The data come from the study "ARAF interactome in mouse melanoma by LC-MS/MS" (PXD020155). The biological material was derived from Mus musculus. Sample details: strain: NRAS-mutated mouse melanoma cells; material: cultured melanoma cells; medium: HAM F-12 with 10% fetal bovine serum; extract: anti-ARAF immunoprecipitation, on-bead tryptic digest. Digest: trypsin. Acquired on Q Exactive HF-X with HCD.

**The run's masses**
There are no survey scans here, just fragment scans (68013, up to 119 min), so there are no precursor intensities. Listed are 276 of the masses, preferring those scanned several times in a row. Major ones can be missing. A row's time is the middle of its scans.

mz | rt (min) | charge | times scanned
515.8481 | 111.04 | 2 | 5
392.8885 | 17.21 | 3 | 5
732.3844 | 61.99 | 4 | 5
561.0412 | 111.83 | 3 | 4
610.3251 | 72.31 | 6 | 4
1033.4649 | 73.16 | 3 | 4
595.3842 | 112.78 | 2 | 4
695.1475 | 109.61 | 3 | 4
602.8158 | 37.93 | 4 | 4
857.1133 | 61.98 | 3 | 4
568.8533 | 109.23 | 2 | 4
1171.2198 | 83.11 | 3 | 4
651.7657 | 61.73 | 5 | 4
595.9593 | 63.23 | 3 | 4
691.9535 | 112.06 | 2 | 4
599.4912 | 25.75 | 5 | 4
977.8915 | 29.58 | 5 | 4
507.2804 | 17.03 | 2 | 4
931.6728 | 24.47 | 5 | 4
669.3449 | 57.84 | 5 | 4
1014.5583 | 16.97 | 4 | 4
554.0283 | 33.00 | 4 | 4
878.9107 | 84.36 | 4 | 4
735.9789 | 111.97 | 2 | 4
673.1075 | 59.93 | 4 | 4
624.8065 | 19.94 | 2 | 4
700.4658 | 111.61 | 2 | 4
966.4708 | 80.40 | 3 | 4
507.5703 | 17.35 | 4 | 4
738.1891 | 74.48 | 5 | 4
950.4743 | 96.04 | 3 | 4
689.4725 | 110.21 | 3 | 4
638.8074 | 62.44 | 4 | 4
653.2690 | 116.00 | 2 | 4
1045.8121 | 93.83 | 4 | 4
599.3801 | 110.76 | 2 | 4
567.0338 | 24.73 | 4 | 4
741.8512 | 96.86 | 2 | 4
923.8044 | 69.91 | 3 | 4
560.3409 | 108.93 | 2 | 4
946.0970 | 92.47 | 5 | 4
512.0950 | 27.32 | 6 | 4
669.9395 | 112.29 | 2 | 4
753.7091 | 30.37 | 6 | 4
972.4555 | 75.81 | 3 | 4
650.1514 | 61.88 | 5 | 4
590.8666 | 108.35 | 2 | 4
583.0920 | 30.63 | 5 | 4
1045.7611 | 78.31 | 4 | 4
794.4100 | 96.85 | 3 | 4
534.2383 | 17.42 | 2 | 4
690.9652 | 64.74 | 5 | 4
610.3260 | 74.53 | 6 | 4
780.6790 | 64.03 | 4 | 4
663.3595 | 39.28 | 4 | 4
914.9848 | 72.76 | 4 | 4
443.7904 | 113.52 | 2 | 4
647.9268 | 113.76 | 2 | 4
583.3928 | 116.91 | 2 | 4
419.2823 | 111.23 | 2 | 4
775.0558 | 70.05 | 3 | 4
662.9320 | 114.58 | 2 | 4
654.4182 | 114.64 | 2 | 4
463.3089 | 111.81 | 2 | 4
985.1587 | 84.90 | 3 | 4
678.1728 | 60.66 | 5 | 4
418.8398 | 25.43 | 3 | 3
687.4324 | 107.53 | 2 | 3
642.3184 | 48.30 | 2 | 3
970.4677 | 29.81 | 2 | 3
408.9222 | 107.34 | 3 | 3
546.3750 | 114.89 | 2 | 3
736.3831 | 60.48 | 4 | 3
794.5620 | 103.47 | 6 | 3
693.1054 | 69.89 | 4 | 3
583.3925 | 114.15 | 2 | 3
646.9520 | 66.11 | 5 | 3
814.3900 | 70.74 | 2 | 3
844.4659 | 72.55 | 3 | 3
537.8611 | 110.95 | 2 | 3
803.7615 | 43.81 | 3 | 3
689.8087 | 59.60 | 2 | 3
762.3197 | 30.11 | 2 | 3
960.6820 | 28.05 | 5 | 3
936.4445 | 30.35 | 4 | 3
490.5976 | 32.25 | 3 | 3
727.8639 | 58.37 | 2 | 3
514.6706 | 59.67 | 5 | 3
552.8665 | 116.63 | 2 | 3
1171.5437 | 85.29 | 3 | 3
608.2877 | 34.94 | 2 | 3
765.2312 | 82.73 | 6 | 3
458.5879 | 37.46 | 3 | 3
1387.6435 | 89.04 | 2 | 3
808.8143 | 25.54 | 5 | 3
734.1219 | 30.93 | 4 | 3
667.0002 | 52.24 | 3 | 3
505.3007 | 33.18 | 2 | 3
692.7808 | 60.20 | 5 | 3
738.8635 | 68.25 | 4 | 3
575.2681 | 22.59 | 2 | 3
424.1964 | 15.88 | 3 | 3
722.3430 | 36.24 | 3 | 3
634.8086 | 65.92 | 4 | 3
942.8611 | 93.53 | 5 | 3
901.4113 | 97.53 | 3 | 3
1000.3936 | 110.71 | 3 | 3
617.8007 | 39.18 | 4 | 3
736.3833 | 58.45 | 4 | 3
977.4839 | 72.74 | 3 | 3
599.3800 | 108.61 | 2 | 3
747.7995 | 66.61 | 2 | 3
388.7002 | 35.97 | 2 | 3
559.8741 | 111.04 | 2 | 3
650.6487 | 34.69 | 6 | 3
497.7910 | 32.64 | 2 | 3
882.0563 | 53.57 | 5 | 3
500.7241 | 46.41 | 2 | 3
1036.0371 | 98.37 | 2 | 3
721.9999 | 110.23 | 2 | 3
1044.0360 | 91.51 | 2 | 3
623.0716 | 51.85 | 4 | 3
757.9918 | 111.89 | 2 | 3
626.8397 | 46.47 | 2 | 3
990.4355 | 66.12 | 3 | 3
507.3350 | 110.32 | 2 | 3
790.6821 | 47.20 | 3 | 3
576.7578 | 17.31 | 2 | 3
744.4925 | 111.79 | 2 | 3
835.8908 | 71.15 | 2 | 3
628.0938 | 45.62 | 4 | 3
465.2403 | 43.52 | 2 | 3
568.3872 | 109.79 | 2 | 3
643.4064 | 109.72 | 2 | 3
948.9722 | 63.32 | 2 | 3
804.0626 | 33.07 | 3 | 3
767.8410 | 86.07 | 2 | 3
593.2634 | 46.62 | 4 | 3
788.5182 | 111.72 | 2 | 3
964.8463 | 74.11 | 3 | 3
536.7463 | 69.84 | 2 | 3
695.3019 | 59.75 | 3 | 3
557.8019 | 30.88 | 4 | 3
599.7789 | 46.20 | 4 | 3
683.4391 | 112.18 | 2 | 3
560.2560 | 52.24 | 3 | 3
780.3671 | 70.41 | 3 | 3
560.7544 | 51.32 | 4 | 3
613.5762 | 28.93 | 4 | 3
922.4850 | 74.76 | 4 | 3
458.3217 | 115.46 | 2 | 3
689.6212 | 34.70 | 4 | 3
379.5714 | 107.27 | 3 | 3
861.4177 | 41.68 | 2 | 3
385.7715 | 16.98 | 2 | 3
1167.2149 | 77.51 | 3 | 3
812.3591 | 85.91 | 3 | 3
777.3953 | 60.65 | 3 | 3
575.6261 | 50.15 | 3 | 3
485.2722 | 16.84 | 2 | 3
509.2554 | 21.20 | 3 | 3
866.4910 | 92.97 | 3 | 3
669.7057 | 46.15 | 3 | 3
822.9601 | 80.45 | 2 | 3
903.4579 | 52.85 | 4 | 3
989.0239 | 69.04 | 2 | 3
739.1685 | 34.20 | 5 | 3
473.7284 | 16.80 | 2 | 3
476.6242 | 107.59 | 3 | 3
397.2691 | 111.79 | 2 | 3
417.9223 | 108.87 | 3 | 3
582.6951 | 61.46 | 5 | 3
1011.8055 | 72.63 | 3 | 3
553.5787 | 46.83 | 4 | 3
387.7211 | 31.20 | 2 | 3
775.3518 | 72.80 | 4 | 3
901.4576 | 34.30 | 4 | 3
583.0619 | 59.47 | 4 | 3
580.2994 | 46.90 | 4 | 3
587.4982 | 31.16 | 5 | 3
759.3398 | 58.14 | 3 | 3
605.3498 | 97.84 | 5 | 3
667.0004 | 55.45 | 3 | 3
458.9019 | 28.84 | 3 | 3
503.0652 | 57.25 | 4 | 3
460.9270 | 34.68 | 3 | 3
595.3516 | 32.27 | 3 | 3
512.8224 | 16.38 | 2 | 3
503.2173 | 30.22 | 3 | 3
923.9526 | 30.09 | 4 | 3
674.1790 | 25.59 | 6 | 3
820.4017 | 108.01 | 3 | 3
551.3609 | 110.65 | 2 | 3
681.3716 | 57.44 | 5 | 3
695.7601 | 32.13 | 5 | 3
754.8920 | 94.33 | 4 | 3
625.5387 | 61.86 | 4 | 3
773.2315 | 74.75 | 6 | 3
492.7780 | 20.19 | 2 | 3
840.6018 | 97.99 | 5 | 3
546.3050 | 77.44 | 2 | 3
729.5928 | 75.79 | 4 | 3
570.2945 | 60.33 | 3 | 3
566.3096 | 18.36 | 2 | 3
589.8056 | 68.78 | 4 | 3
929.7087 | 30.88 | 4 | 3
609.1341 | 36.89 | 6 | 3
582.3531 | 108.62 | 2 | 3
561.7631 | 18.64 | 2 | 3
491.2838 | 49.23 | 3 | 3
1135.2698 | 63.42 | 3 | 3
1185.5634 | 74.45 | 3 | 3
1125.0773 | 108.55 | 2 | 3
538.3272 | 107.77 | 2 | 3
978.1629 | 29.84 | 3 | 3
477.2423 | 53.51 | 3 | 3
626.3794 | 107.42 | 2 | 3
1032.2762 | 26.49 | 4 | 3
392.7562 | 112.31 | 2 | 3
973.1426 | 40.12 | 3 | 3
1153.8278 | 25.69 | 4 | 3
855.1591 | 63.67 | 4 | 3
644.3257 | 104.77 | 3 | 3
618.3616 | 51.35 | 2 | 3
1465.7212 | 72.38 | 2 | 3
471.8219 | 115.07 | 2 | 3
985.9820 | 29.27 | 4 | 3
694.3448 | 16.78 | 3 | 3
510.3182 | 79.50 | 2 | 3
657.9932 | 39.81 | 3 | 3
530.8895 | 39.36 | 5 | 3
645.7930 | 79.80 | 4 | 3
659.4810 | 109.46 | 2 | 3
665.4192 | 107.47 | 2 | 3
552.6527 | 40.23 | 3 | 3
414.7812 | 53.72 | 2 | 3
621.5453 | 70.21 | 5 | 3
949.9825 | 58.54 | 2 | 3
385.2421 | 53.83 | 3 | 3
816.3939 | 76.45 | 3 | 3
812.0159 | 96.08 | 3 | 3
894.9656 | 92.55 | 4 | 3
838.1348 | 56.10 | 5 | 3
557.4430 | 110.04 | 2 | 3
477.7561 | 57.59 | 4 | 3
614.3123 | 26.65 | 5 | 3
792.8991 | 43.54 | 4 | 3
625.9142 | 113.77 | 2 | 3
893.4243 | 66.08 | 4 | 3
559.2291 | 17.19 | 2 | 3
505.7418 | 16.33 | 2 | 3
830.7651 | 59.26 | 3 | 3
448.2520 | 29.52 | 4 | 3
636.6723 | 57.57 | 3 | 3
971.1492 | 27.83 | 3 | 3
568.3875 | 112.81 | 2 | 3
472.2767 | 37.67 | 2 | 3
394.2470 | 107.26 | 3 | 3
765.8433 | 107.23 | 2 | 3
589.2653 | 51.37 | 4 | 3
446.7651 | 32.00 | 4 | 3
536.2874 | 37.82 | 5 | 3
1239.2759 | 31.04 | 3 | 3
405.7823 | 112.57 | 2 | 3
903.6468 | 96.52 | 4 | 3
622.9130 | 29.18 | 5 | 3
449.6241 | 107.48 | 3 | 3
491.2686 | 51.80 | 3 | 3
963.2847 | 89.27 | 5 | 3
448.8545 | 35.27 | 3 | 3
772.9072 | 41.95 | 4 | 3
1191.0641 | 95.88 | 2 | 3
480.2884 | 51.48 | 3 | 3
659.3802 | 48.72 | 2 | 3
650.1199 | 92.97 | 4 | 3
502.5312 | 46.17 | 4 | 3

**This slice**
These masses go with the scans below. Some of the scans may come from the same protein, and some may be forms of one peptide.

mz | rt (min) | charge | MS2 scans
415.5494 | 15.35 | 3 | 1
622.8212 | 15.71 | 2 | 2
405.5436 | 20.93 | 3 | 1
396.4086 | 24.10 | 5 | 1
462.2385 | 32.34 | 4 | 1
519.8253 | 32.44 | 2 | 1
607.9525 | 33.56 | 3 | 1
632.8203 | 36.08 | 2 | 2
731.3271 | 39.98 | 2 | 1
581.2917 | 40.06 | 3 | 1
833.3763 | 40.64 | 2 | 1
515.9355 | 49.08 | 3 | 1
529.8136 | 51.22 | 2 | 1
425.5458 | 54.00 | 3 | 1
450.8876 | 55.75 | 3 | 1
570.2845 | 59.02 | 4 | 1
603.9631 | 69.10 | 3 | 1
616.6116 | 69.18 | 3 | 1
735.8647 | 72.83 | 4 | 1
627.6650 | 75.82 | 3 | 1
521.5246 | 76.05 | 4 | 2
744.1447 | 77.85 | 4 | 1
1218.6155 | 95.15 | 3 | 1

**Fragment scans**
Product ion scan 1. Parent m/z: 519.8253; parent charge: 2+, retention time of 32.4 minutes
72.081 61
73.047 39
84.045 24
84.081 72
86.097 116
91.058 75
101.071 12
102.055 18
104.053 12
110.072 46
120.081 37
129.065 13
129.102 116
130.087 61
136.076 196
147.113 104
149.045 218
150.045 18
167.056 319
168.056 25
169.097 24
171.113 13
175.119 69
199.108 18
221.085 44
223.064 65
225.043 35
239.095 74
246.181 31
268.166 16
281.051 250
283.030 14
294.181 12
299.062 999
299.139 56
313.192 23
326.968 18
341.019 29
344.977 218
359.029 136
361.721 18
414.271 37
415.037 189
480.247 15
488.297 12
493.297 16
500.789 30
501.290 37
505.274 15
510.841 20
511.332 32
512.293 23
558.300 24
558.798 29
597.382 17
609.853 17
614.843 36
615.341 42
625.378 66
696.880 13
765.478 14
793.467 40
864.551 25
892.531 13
First choice: RNQLLPAVK
P(correct): 90%
Protein: CCR4-NOT transcription complex subunit 10 (Cnot10, Q8BH15)
Annotation: {"y1": 147.11, "y2": 246.18, "y4": 414.27, "b4": 512.29, "b5": 625.38, "b5^2": 313.19, "b6^2": 361.72, "b7": 793.47, "b8": 892.53, "y1-H2O": 129.10, "y1-NH3": 130.09, "a5": 597.38, "imm(V)": 72.08, "imm(Q-NH3)": 84.05, "imm(K-NH3)": 84.08, "imm(L/I)": 86.10, "imm(Q)": 101.07}

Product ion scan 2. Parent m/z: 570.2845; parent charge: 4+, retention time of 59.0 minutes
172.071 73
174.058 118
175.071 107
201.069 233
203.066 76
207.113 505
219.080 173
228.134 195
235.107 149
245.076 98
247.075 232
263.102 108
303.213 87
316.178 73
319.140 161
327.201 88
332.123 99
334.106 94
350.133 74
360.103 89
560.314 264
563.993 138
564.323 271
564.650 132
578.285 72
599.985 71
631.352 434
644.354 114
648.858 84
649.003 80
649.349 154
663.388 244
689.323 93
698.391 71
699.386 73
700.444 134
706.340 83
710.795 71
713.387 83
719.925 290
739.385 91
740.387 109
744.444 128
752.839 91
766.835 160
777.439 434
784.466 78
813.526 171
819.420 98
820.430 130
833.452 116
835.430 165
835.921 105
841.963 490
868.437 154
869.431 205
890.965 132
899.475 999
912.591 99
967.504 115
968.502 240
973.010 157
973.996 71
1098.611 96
First choice: MDSFDEDLARPSGLLAQERK
P(correct): 99%
Protein: Thyroid hormone receptor-associated protein 3 (Thrap3, Q569Z6)
Annotation: {"y2": 303.21, "y4": 560.31, "y5": 631.35, "y5^2": 316.18, "y12^2": 663.39, "y13^2": 719.93, "y14^2": 777.44, "y15^2": 841.96, "y16^2": 899.48, "y16^3": 599.99, "y17^2": 973.01, "y17^3": 649.00, "b2": 247.08, "b3": 334.11, "y15-NH3^2": 833.45, "y16-NH3^2": 890.97, "a2": 219.08, "int(DS-CO)": 175.07, "int(DS)": 203.07, "int(SF-CO)": 207.11, "int(SF)": 235.11, "int(DE)": 245.08, "int(FD)": 263.10, "int(DSF-H2O)": 332.12, "int(DSF)": 350.13, "int(DED)": 360.10}

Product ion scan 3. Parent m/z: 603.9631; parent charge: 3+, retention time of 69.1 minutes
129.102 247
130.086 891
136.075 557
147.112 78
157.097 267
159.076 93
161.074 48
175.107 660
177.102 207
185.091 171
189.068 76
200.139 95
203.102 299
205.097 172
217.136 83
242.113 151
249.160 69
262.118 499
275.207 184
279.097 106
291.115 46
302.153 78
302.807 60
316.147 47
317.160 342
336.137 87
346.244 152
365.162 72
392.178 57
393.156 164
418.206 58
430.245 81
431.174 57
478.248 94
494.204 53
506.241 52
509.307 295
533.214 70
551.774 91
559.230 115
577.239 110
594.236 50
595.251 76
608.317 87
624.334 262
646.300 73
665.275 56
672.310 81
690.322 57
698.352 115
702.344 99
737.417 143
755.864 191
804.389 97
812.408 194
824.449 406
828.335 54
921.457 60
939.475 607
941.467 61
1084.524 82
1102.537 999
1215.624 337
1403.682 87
First choice: TTGFGMIYDSLDYAKK
P(correct): 99%
Protein: Small ribosomal subunit protein eS24 (Rps24, P62849)
Annotation: {"y1": 147.11, "y2": 275.21, "y3": 346.24, "y4": 509.31, "y5": 624.33, "y6": 737.42, "y7": 824.45, "y8": 939.48, "y9": 1102.54, "y9^2": 551.77, "y10": 1215.62, "y10^2": 608.32, "y12": 1403.68, "y12^2": 702.34, "y14^2": 804.39, "b2": 203.10, "b6": 595.25, "y1-H2O": 129.10, "y1-NH3": 130.09, "y8-H2O": 921.46, "y9-H2O": 1084.52, "b2-H2O": 185.09, "b3-H2O": 242.11, "b6-H2O": 577.24, "b7-H2O": 690.32, "a2": 175.11, "int(TG)": 159.08, "int(GM-CO)": 161.07, "int(GF-CO)": 177.10, "int(GM)": 189.07, "int(AK)": 200.14, "int(GF)": 205.10, "int(GFG)": 262.12, "int(YD)": 279.10, "int(GMI)": 302.15, "int(DSL)": 316.15, "int(FGM)": 336.14, "int(IYD)": 392.18, "int(GFGM)": 393.16, "int(DSLD)": 431.17, "imm(Y)": 136.08}

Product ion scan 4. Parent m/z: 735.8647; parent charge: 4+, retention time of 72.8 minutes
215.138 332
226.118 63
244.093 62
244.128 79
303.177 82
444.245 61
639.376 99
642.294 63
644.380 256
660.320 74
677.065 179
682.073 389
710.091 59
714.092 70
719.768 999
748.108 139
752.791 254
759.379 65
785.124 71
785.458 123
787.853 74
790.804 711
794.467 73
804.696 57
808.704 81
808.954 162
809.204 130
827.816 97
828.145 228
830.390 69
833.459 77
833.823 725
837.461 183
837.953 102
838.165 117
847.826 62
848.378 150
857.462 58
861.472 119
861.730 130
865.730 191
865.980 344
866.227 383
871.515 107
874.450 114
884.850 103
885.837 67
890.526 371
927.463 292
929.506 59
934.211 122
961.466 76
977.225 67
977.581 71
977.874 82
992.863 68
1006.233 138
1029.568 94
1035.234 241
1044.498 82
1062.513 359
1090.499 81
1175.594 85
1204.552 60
First choice: no peptide assigned

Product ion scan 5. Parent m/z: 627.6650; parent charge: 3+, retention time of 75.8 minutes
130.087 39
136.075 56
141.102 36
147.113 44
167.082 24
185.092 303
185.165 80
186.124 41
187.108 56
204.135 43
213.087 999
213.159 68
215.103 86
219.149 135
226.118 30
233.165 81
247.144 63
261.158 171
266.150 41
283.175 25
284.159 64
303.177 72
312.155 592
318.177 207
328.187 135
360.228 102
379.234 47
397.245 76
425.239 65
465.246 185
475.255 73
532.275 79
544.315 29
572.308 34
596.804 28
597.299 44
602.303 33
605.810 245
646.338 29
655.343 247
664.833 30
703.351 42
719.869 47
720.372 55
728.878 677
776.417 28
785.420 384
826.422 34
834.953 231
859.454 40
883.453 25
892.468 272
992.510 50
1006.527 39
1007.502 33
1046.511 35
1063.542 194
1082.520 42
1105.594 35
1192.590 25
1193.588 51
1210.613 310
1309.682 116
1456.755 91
First choice: PDVIFVFGFRTHFGGGK
P(correct): 99%
Protein: Small ribosomal subunit protein eS24 (Rps24, P62849)
Annotation: {"y1": 147.11, "y2": 204.14, "y3": 261.16, "y4": 318.18, "y5": 465.25, "y6": 602.30, "y7": 703.35, "y8": 859.45, "y9": 1006.53, "y10": 1063.54, "y10^2": 532.28, "y11": 1210.61, "y11^2": 605.81, "y12": 1309.68, "y12^2": 655.34, "y13": 1456.76, "y13^2": 728.88, "y14^2": 785.42, "y15^2": 834.95, "y16^2": 892.47, "b2": 213.09, "b3": 312.16, "b4": 425.24, "b5": 572.31, "y1-NH3": 130.09, "y2-H2O": 186.12, "y2-NH3": 187.11, "y10-NH3": 1046.51, "y11-H2O": 1192.59, "y11-NH3": 1193.59, "y11-H2O^2": 596.80, "y11-NH3^2": 597.30, "y12-H2O^2": 646.34, "y13-H2O^2": 719.87, "y13-NH3^2": 720.37, "y14-H2O^2": 776.42, "a2": 185.09, "a3": 284.16, "a4": 397.25, "a5": 544.32, "int(VI-CO)": 185.17, "int(VI)": 213.16, "int(DV)": 215.10, "int(FV-CO)": 219.15, "int(FV)": 247.14, "int(DVI)": 328.19, "int(VIF)": 360.23, "int(DVIF)": 475.26}

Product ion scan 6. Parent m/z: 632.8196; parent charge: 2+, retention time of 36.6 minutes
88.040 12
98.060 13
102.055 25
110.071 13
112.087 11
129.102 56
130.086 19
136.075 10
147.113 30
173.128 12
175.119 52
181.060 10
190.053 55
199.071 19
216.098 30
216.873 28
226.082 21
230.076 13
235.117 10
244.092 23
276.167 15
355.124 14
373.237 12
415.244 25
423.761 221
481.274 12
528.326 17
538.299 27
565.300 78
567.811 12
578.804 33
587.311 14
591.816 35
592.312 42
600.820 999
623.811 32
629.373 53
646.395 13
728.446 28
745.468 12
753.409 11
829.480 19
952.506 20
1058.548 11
First choice: [+42.0106]-M[+15.9949]NDTVTIRTR
P(correct): 75%
Other candidates: [+42.0106]-M[+15.9949]NDTVTLRTR (25%)
Protein: Small ribosomal subunit protein eS24 (Rps24, P62849)
Annotation (best match): {"y1": 175.12, "y2": 276.17, "y5": 646.40, "y6": 745.47, "y6^2": 373.24, "y7^2": 423.76, "y8^2": 481.27, "y9^2": 538.30, "b1": 190.05, "y3-NH3": 415.24, "y4-NH3": 528.33, "y5-NH3": 629.37, "y6-NH3": 728.45, "b3-CH4SO": 355.12, "precursor-CH4SO^2": 600.82, "precursor-H2O^2": 623.81, "imm(D)": 88.04, "imm(R-NH3)": 112.09}

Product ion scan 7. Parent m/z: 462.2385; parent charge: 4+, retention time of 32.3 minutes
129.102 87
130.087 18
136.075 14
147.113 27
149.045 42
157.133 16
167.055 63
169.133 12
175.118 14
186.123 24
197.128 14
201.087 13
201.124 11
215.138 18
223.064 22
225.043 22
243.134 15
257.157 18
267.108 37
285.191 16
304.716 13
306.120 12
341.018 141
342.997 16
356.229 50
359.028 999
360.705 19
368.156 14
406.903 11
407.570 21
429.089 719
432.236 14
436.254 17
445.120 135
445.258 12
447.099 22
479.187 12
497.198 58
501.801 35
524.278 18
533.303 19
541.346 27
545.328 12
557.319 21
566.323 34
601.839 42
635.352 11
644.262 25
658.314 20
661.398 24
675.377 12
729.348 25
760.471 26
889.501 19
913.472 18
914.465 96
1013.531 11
First choice: HETEFAELEVKTREK
P(correct): 90%
Protein: YEATS domain-containing protein 4 (Yeats4, Q9CR11)
Annotation: {"y1": 147.11, "y4": 533.30, "y5": 661.40, "y6": 760.47, "y7": 889.50, "y7^2": 445.26, "y8^2": 501.80, "y9^2": 566.32, "y10^2": 601.84, "y11^2": 675.38, "b2": 267.11, "b3": 368.16, "b4": 497.20, "b5": 644.26, "y1-H2O": 129.10, "y1-NH3": 130.09, "y7-H2O^2": 436.25, "y9-H2O^2": 557.32, "b4-H2O": 479.19}

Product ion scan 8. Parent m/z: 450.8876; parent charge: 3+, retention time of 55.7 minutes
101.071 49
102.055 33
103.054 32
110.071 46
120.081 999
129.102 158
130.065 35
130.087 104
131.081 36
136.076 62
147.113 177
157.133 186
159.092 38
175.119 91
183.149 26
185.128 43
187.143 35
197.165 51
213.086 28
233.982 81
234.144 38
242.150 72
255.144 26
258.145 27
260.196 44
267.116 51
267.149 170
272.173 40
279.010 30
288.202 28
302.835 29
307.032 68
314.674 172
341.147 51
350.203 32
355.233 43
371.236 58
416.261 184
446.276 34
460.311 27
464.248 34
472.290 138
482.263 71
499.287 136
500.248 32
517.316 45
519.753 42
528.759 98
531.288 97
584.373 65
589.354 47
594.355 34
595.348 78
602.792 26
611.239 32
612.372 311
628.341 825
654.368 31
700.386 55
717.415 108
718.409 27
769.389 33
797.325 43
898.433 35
First choice: FFGTEDHAWIK
P(correct): 99%
Protein: Cytokine-like nuclear factor N-PAC (Glyr1, Q922P9)
Annotation: {"y1": 147.11, "y2": 260.20, "y3": 446.28, "y4": 517.32, "y5": 654.37, "y6": 769.39, "y7": 898.43, "y8^2": 500.25, "y9^2": 528.76, "y1-H2O": 129.10, "y1-NH3": 130.09, "y9-H2O^2": 519.75, "a2": 267.15, "imm(E)": 102.06, "imm(H)": 110.07, "imm(F)": 120.08, "imm(W)": 159.09}
Probably mixed in: KELQLIPDQLR (3+, m/z 451.60): y1 175.12, b2 258.15, y2 288.20, y3 416.26, b4 499.29, y4 531.29, b5 612.37, y5 628.34

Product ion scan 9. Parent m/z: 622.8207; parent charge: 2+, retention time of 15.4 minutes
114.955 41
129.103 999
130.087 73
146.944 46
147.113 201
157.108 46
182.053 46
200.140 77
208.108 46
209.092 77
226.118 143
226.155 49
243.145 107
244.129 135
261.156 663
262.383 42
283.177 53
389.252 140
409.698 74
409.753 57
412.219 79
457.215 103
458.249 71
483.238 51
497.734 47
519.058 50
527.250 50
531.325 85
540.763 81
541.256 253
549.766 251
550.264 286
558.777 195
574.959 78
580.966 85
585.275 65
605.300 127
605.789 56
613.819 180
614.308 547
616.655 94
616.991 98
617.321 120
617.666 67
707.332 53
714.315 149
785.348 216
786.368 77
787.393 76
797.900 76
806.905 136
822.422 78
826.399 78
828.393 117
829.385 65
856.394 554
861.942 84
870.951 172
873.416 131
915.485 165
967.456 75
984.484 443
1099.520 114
First choice: RGNEQEAAKNK
P(correct): 99%
Protein: Thyroid hormone receptor-associated protein 3 (Thrap3, Q569Z6)
Annotation: {"y1": 147.11, "y2": 261.16, "y3": 389.25, "y5": 531.33, "b4": 457.22, "b5": 585.28, "b6": 714.32, "b7": 785.35, "b8": 856.39, "b9": 984.48, "b10^2": 549.77, "y1-H2O": 129.10, "y1-NH3": 130.09, "y2-H2O": 243.15, "y2-NH3": 244.13, "b9-NH3": 967.46, "b10-H2O^2": 540.76, "b10-NH3^2": 541.26, "a8": 828.39, "precursor-H2O^2": 613.82, "precursor-NH3^2": 614.31, "int(AK)": 200.14, "b10^2+i": 550.26}

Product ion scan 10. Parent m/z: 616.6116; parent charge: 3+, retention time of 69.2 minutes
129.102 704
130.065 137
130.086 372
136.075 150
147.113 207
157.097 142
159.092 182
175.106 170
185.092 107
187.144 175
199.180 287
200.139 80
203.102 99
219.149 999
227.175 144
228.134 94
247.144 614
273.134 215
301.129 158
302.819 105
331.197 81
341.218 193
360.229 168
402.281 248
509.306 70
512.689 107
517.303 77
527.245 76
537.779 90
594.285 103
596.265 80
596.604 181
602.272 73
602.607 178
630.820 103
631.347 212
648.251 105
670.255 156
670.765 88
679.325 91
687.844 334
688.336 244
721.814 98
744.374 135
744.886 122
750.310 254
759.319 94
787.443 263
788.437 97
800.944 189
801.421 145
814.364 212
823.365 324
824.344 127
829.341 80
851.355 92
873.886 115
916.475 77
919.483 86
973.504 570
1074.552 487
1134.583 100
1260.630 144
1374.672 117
First choice: TTGFGMIYDSLDYAKK + a calcium ion in place of two protons (+37.947 Da) (site open)
P(correct): 40%
Protein: Small ribosomal subunit protein eS24 (Rps24, P62849), if the peptide is right
Annotation: {"y1": 147.11, "y4": 509.31, "y14^2": 823.37, "y15^2": 873.89, "b2": 203.10, "b15^2": 851.36, "y1-H2O": 129.10, "y1-NH3": 130.09, "y14-H2O^2": 814.36, "b2-H2O": 185.09, "a2": 175.11, "imm(Y)": 136.08}

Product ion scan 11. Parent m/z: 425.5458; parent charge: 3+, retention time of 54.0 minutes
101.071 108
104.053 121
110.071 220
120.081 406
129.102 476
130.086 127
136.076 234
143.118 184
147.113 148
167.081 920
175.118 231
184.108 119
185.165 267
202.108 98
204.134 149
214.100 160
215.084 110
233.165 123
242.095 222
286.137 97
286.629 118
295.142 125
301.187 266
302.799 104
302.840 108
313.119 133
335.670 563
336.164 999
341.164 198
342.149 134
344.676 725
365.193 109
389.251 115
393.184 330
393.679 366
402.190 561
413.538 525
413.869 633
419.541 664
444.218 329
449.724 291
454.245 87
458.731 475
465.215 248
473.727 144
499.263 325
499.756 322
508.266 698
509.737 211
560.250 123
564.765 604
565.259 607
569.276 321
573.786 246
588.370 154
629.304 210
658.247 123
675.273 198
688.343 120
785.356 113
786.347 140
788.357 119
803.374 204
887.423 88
First choice: no peptide assigned

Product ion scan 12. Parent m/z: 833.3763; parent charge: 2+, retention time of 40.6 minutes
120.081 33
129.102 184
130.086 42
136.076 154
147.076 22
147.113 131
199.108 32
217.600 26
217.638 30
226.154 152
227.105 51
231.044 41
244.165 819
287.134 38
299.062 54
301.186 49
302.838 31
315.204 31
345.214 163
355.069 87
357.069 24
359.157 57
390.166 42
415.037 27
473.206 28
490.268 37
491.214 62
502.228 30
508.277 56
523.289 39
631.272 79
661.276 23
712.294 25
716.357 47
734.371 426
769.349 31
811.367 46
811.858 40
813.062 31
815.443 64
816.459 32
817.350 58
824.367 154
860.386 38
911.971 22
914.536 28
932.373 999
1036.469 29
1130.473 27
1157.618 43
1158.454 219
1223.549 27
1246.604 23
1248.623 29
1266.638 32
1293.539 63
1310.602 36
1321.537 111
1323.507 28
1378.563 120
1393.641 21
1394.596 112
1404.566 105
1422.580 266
First choice: SREEEWDPEYTPK
P(correct): 99%
Protein: Thyroid hormone receptor-associated protein 3 (Thrap3, Q569Z6)
Annotation: {"y1": 147.11, "y2": 244.17, "y3": 345.21, "y4": 508.28, "y6": 734.37, "b4": 502.23, "b5": 631.27, "b6": 817.35, "b7": 932.37, "b9": 1158.45, "b10": 1321.54, "b10^2": 661.28, "b11": 1422.58, "y1-H2O": 129.10, "y1-NH3": 130.09, "y2-H2O": 226.15, "y4-H2O": 490.27, "y6-H2O": 716.36, "b11-H2O": 1404.57, "a9": 1130.47, "a10": 1293.54, "precursor-H2O^2": 824.37, "int(TP)": 199.11, "int(PE)": 227.11, "int(PEY)": 390.17, "int(PEYT)": 491.21, "imm(Y)": 136.08}

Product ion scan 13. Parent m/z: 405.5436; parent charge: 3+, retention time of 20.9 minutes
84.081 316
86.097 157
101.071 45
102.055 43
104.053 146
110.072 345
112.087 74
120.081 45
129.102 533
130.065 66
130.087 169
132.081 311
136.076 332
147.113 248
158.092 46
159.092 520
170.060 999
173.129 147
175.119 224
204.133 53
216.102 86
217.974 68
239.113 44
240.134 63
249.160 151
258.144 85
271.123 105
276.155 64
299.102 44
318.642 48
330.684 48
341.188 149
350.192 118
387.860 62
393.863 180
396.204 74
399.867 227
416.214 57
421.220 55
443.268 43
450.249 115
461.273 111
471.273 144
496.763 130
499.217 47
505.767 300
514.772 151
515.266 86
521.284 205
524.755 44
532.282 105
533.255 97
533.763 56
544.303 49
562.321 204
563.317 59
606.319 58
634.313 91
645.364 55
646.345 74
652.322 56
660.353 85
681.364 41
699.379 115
First choice: WESLHTGKEK
P(correct): 99%
Protein: Thyroid hormone receptor-associated protein 3 (Thrap3, Q569Z6)
Annotation: {"y1": 147.11, "y2": 276.16, "y4": 461.27, "y5": 562.32, "y6": 699.38, "y6^2": 350.19, "y8^2": 450.25, "y9^2": 514.77, "y1-H2O": 129.10, "y1-NH3": 130.09, "y2-H2O": 258.14, "y5-H2O": 544.30, "y6-H2O": 681.36, "y6-H2O^2": 341.19, "y9-H2O^2": 505.77, "precursor-NH3^3": 399.87, "int(TGKE)": 416.21, "imm(K-NH3)": 84.08, "imm(L/I)": 86.10, "imm(E)": 102.06, "imm(H)": 110.07, "imm(W)": 159.09}

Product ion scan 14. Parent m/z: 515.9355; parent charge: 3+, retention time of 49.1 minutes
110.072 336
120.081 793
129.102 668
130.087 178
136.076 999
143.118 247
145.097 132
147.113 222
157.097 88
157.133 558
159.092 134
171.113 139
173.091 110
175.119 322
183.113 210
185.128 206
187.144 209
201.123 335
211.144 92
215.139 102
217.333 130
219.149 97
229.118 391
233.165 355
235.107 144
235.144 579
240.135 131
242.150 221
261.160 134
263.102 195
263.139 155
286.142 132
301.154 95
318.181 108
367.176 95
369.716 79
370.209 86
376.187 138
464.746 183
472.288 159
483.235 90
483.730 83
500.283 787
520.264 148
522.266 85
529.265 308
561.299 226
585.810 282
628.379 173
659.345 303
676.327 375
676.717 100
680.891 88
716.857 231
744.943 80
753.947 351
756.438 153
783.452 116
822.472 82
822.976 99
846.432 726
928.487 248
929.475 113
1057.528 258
First choice: LDFLEGDQKPVER
P(correct): 99%
Protein: Probable rRNA-processing protein EBP2 (Ebna1bp2, Q9D903)
Annotation: {"y1": 175.12, "y4": 500.28, "y5": 628.38, "y6": 756.44, "y8": 928.49, "y8^2": 464.75, "y9": 1057.53, "y9^2": 529.27, "y10^2": 585.81, "y11^2": 659.35, "y12^2": 716.86, "b2": 229.12, "b3": 376.19, "y6-H2O^2": 369.72, "y6-NH3^2": 370.21, "y9-H2O^2": 520.26, "a2": 201.12, "imm(F)": 120.08}

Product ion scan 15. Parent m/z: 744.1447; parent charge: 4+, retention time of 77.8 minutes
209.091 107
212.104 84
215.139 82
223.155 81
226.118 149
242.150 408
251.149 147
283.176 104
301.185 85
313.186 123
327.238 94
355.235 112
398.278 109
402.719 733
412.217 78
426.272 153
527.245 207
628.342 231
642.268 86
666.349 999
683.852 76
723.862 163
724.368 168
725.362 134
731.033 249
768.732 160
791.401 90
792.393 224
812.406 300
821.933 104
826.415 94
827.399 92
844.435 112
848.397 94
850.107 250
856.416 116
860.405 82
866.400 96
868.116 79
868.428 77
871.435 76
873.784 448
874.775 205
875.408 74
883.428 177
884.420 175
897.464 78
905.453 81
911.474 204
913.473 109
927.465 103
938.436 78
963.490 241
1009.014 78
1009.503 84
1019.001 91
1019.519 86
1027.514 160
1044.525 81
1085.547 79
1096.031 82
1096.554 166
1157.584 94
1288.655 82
First choice: AGLLALMLHQTIQHDPLTTDLRSSADR
P(correct): 99%
Protein: CXXC-type zinc finger protein 1 (Cxxc1, Q9CWW7)
Annotation: {"y7^2": 402.72, "y11^3": 412.22, "y12^2": 666.35, "y13^2": 723.86, "y14^2": 792.39, "y15^2": 856.42, "y17^2": 963.49, "y18^2": 1027.51, "y19^2": 1096.03, "y19^3": 731.03, "y20^3": 768.73, "y21^3": 812.41, "y22^3": 850.11, "y23^3": 873.78, "y24^3": 911.47, "b3": 242.15, "b4": 355.24, "b5": 426.27, "b15^2": 821.93, "y18-NH3^2": 1019.00, "a4": 327.24, "a5": 398.28, "int(TI)": 215.14, "int(LH-CO)": 223.16, "int(LH)": 251.15, "y13^2+i": 724.37}

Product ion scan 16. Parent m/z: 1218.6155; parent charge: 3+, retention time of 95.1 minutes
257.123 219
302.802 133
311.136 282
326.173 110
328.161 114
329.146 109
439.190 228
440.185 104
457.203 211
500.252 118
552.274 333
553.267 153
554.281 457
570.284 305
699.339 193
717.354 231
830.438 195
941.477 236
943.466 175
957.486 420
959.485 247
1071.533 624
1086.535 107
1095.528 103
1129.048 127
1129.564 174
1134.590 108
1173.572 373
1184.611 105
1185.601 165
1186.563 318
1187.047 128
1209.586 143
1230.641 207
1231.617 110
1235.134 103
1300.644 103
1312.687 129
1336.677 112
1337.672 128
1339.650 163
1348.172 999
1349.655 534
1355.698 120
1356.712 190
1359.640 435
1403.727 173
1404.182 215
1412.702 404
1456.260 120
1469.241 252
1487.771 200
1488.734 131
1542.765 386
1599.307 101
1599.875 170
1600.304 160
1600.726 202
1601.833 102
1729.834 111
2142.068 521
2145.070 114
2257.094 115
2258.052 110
First choice: EAQQLFLEPEVLDPESVELKWSEPNEEELVK
P(correct): 90%
Protein: a variant or close relative of Flap endonuclease 1 (Fen1, P39749)
Annotation: {"y8": 957.49, "y9": 1086.54, "y10": 1173.57, "y11": 1359.64, "y14": 1729.83, "y18": 2142.07, "y18^2": 1071.53, "y19": 2257.09, "y19^2": 1129.05, "y21^2": 1235.13, "y23^2": 1348.17, "y24^2": 1412.70, "y25^2": 1469.24, "y26^2": 1542.77, "y27^2": 1599.31, "b3": 329.15, "b4": 457.20, "b5": 570.28, "b6": 717.35, "b7": 830.44, "b8": 959.49, "b10": 1185.60, "y23-NH3^2": 1339.65, "y24-NH3^2": 1404.18, "b3-H2O": 311.14, "b4-H2O": 439.19, "b4-NH3": 440.19, "b5-H2O": 552.27, "b5-NH3": 553.27, "b6-H2O": 699.34, "b8-H2O": 941.48, "int(QQ)": 257.12, "int(PEV)": 326.17, "int(AQQ)": 328.16, "int(PEVLD)": 554.28}

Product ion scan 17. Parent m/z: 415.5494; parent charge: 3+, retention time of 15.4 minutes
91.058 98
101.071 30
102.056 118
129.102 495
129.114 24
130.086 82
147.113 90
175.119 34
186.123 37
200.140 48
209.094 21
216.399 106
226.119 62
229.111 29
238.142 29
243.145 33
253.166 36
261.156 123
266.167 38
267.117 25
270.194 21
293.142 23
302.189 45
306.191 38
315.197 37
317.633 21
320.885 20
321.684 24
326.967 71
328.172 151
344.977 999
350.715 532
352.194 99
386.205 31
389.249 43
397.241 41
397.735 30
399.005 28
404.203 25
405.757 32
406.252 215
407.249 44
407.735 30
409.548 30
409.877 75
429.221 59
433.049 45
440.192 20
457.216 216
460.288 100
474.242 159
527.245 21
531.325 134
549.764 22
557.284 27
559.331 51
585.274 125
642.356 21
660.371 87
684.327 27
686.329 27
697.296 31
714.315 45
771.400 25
Same neutral mass as scan 9, at another charge and at about the same time. Shared peaks include that scan's b4, b5, b6, b10^2, y1, y2, y3 and y5.
First choice: RGNEQEAAKNK
P(correct): 99%
Protein: Thyroid hormone receptor-associated protein 3 (Thrap3, Q569Z6)
Annotation: {"y1": 147.11, "y2": 261.16, "y3": 389.25, "y4": 460.29, "y5": 531.33, "y5^2": 266.17, "y6": 660.37, "b3": 328.17, "b4": 457.22, "b4^2": 229.11, "b5": 585.27, "b5^2": 293.14, "b6": 714.32, "b10^2": 549.76, "y1-H2O": 129.10, "y1-NH3": 130.09, "y2-H2O": 243.15, "y6-H2O": 642.36, "y6-H2O^2": 321.68, "y7-NH3": 771.40, "y7-NH3^2": 386.21, "b4-NH3": 440.19, "b6-NH3": 697.30, "a1": 129.11, "a4": 429.22, "precursor-H2O^3": 409.55, "precursor-NH3^3": 409.88, "imm(Q)": 101.07, "imm(E)": 102.06}

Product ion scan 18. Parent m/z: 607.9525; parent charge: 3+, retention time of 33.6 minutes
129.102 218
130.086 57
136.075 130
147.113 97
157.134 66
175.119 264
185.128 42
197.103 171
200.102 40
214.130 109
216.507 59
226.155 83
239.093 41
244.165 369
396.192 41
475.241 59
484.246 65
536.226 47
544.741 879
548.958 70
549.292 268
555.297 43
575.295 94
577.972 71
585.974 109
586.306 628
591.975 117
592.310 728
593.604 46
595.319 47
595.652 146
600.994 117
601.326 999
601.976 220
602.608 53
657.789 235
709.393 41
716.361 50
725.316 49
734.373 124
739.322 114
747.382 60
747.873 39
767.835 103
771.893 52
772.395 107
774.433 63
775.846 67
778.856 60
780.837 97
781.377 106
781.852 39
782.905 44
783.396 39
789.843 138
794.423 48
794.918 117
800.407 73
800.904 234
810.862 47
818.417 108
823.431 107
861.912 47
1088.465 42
Compared with scan 12, this peptide measures about 156.10 Da heavier. Recurring here: that scan's y1, y2 and y6. Moved by the same mass, divided by the ion's charge: scan 12's b7 to 1088.47 (b8 here), b10^2 to 739.32 (b11^2 here).
First choice: RSREEEWDPEYTPK
P(correct): 90%
Protein: Thyroid hormone receptor-associated protein 3 (Thrap3, Q569Z6)
Annotation: {"y1": 147.11, "y2": 244.17, "y6": 734.37, "b8": 1088.47, "b8^2": 544.74, "b10^2": 657.79, "b11^2": 739.32, "b12^2": 789.84, "y1-H2O": 129.10, "y1-NH3": 130.09, "y2-H2O": 226.16, "y6-H2O": 716.36, "b8-NH3^2": 536.23, "b12-H2O^2": 780.84, "imm(Y)": 136.08}

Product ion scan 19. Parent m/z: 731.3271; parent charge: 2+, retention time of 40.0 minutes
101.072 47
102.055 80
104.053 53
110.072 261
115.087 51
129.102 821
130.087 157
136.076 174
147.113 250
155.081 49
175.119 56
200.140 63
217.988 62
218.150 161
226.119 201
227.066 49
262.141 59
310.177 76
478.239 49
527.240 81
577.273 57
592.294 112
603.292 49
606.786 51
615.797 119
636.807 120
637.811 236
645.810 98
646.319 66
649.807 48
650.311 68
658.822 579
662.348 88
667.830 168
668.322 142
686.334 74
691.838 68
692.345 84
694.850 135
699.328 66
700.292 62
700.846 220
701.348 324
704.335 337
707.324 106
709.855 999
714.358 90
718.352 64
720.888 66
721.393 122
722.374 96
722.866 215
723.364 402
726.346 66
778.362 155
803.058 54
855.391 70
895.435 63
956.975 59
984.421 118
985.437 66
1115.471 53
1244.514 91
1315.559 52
First choice: RYFMQEEMEAK
P(correct): 90%
Protein: DNA-directed RNA polymerase I subunit RPA34 (Polr1g, Q76KJ5)
Annotation: {"y1": 147.11, "y2": 218.15, "y4": 478.24, "b5": 726.35, "b6": 855.39, "b7": 984.42, "b8": 1115.47, "b9": 1244.51, "b10": 1315.56, "y1-H2O": 129.10, "y1-NH3": 130.09, "y2-H2O": 200.14, "imm(Q)": 101.07, "imm(E)": 102.06, "imm(M)": 104.05, "imm(Y)": 136.08}

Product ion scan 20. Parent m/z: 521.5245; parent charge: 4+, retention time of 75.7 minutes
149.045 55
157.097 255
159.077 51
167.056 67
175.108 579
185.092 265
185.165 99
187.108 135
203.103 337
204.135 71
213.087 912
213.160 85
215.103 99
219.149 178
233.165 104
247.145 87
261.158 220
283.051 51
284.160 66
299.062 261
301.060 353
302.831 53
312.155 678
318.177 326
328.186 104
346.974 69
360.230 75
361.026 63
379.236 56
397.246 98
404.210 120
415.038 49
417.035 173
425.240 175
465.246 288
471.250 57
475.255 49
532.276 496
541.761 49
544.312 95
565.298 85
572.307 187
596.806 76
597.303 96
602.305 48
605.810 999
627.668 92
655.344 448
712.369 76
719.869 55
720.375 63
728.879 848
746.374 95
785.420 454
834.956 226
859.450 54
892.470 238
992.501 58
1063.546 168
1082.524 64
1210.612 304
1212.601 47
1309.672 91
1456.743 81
Compared with scan 5, this peptide measures about 202.10 Da heavier. Shared peaks include that scan's y11^2, y12, y12^2, y13, y13^2, y14^2, y15^2 and y16^2.
First choice: TTPDVIFVFGFRTHFGGGK
P(correct): 99%
Protein: Small ribosomal subunit protein eS24 (Rps24, P62849)
Annotation: {"y2": 204.14, "y3": 261.16, "y4": 318.18, "y5": 465.25, "y6": 602.31, "y8": 859.45, "y10": 1063.55, "y10^2": 532.28, "y11": 1210.61, "y11^2": 605.81, "y11^3": 404.21, "y12": 1309.67, "y12^2": 655.34, "y13": 1456.74, "y13^2": 728.88, "y14^2": 785.42, "y15^2": 834.96, "y16^2": 892.47, "y17^3": 627.67, "b2": 203.10, "y2-NH3": 187.11, "y11-H2O^2": 596.81, "y11-NH3^2": 597.30, "y13-H2O^2": 719.87, "b2-H2O": 185.09, "a2": 175.11, "int(VI-CO)": 185.17, "int(PD)": 213.09, "int(VI)": 213.16, "int(DV)": 215.10, "int(FV-CO)": 219.15, "int(FV)": 247.15, "int(PDV)": 312.16, "int(DVI)": 328.19, "int(VIF)": 360.23, "int(PDVI)": 425.24, "int(DVIF)": 475.26, "int(PDVIF)": 572.31, "y13-H2O^2+i": 720.38}

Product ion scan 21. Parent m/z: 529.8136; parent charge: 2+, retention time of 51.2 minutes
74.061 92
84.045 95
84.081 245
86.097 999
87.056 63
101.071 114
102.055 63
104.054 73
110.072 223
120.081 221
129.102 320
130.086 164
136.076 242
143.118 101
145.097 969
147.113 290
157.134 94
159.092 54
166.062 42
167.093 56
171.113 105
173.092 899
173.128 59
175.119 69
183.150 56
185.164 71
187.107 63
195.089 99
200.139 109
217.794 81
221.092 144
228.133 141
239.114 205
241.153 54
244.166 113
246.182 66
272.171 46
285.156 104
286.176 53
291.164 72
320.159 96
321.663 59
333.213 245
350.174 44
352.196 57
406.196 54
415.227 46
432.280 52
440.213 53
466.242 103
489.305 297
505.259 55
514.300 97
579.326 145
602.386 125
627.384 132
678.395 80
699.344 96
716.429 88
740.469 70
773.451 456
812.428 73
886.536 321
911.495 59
First choice: TALGNLGVSVK
P(correct): 99%
Protein: DNA-directed RNA polymerase I subunit RPA34 (Polr1g, Q76KJ5)
Annotation: {"y1": 147.11, "y2": 246.18, "y3": 333.21, "y4": 432.28, "y5": 489.31, "y6": 602.39, "y7": 716.43, "y8": 773.45, "y9": 886.54, "b2": 173.09, "b3": 286.18, "y1-H2O": 129.10, "y1-NH3": 130.09, "b5-NH3": 440.21, "a1": 74.06, "a2": 145.10, "int(LG-CO)": 143.12, "int(LG)": 171.11, "int(VS)": 187.11, "int(NL-CO)": 200.14, "int(NL)": 228.13, "int(LGN)": 285.16, "imm(K-NH3)": 84.08, "imm(L/I)": 86.10, "imm(N)": 87.06}

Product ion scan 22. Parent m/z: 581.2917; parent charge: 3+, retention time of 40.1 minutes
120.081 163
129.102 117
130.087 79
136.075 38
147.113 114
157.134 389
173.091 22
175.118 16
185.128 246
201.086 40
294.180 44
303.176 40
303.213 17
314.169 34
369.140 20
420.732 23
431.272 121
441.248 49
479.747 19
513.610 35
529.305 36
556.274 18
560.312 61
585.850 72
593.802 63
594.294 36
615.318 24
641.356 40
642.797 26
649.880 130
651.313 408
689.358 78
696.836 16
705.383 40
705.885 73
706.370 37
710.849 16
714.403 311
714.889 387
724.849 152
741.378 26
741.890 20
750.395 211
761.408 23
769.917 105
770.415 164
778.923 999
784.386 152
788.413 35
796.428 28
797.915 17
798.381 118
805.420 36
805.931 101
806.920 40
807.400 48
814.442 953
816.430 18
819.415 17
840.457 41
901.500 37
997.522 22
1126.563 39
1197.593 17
First choice: SRQGSTQGRLDDFFK
P(correct): 90%
Protein: Flap endonuclease 1 (Fen1, P39749)
Annotation: {"y1": 147.11, "y2": 294.18, "y3": 441.25, "y4": 556.27, "y6": 784.39, "y8": 997.52, "b9^2": 479.75, "b11^2": 593.80, "b12^2": 651.31, "b13^2": 724.85, "b14^2": 798.38, "y1-H2O": 129.10, "y1-NH3": 130.09, "y14-NH3^2": 819.42, "b12-NH3^2": 642.80, "imm(F)": 120.08}

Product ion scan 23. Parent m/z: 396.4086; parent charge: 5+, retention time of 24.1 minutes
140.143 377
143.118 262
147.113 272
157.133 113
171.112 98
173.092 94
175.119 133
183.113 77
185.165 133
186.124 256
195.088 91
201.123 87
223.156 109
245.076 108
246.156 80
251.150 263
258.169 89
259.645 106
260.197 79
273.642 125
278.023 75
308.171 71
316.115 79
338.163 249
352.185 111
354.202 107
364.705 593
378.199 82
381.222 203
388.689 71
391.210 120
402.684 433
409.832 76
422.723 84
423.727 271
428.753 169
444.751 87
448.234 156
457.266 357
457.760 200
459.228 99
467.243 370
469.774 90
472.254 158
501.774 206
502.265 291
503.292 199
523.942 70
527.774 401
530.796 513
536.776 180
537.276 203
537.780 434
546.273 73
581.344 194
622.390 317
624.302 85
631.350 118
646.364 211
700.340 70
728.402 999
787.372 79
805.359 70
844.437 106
First choice: HGLTHEELKSPREPGYK
P(correct): 99%
Protein: Thyroid hormone receptor-associated protein 3 (Thrap3, Q569Z6)
Annotation: {"y1": 147.11, "y7^2": 423.73, "y8^2": 467.24, "y13^3": 523.94, "b2": 195.09, "b3": 308.17, "b5": 546.27, "b5^2": 273.64, "b6^2": 338.16, "b7^2": 402.68, "b8^2": 459.23, "b10^3": 378.20, "b4-H2O": 391.21}

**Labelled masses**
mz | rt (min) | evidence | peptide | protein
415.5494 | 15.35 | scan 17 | RGNEQEAAKNK | Thrap3
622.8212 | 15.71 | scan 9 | RGNEQEAAKNK | Thrap3
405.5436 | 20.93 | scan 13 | WESLHTGKEK | Thrap3
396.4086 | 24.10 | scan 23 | HGLTHEELKSPREPGYK | Thrap3
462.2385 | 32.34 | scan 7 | HETEFAELEVKTREK | Yeats4
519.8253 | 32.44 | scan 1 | RNQLLPAVK | Cnot10
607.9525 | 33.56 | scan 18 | RSREEEWDPEYTPK | Thrap3
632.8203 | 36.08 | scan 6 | [+42.0106]-M[+15.9949]NDTVTIRTR (I or L uncertain) | Rps24
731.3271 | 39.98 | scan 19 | RYFMQEEMEAK | Polr1g
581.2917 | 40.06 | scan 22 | SRQGSTQGRLDDFFK | Fen1
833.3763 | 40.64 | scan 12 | SREEEWDPEYTPK | Thrap3
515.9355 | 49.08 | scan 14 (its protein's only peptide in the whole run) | LDFLEGDQKPVER | Ebna1bp2 (rests on one peptide)
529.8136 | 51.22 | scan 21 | TALGNLGVSVK | Polr1g
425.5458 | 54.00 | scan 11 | unknown | -
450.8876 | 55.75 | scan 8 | FFGTEDHAWIK | Glyr1
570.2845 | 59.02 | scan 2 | MDSFDEDLARPSGLLAQERK | Thrap3
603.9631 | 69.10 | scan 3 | TTGFGMIYDSLDYAKK | Rps24
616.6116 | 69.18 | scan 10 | TTGFGMIYDSLDYAKK + a calcium ion in place of two protons (+37.947 Da) (site open) (only a guess) | Rps24, if the peptide is right
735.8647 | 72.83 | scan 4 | unknown | -
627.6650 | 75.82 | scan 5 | PDVIFVFGFRTHFGGGK | Rps24
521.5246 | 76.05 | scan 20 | TTPDVIFVFGFRTHFGGGK | Rps24
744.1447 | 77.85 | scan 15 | AGLLALMLHQTIQHDPLTTDLRSSADR | Cxxc1
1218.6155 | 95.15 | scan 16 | EAQQLFLEPEVLDPESVELKWSEPNEEELVK | a variant or close relative of Fen1

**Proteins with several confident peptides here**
- Scans 2, 9, 12, 13, 17, 18 and 23: 6 peptides of Thyroid hormone receptor-associated protein 3 (Thrap3, Q569Z6). These scans cover residues 469-478, 570-589, 657-667, 686-702 and 859-872 of its 951 residues.
- Scans 3, 5, 6 and 20: 4 peptides of Small ribosomal subunit protein eS24 (Rps24, P62849). These scans cover residues 1-10 and 50-84 of its 133 residues. Scan 10 may belong here too.
- Scans 16 and 22: 2 peptides of Flap endonuclease 1 (Fen1, P39749) or of its close relatives.
- Scans 19 and 21: 2 peptides of DNA-directed RNA polymerase I subunit RPA34 (Polr1g, Q76KJ5). These scans cover residues 203-213 and 217-227 of its 399 residues.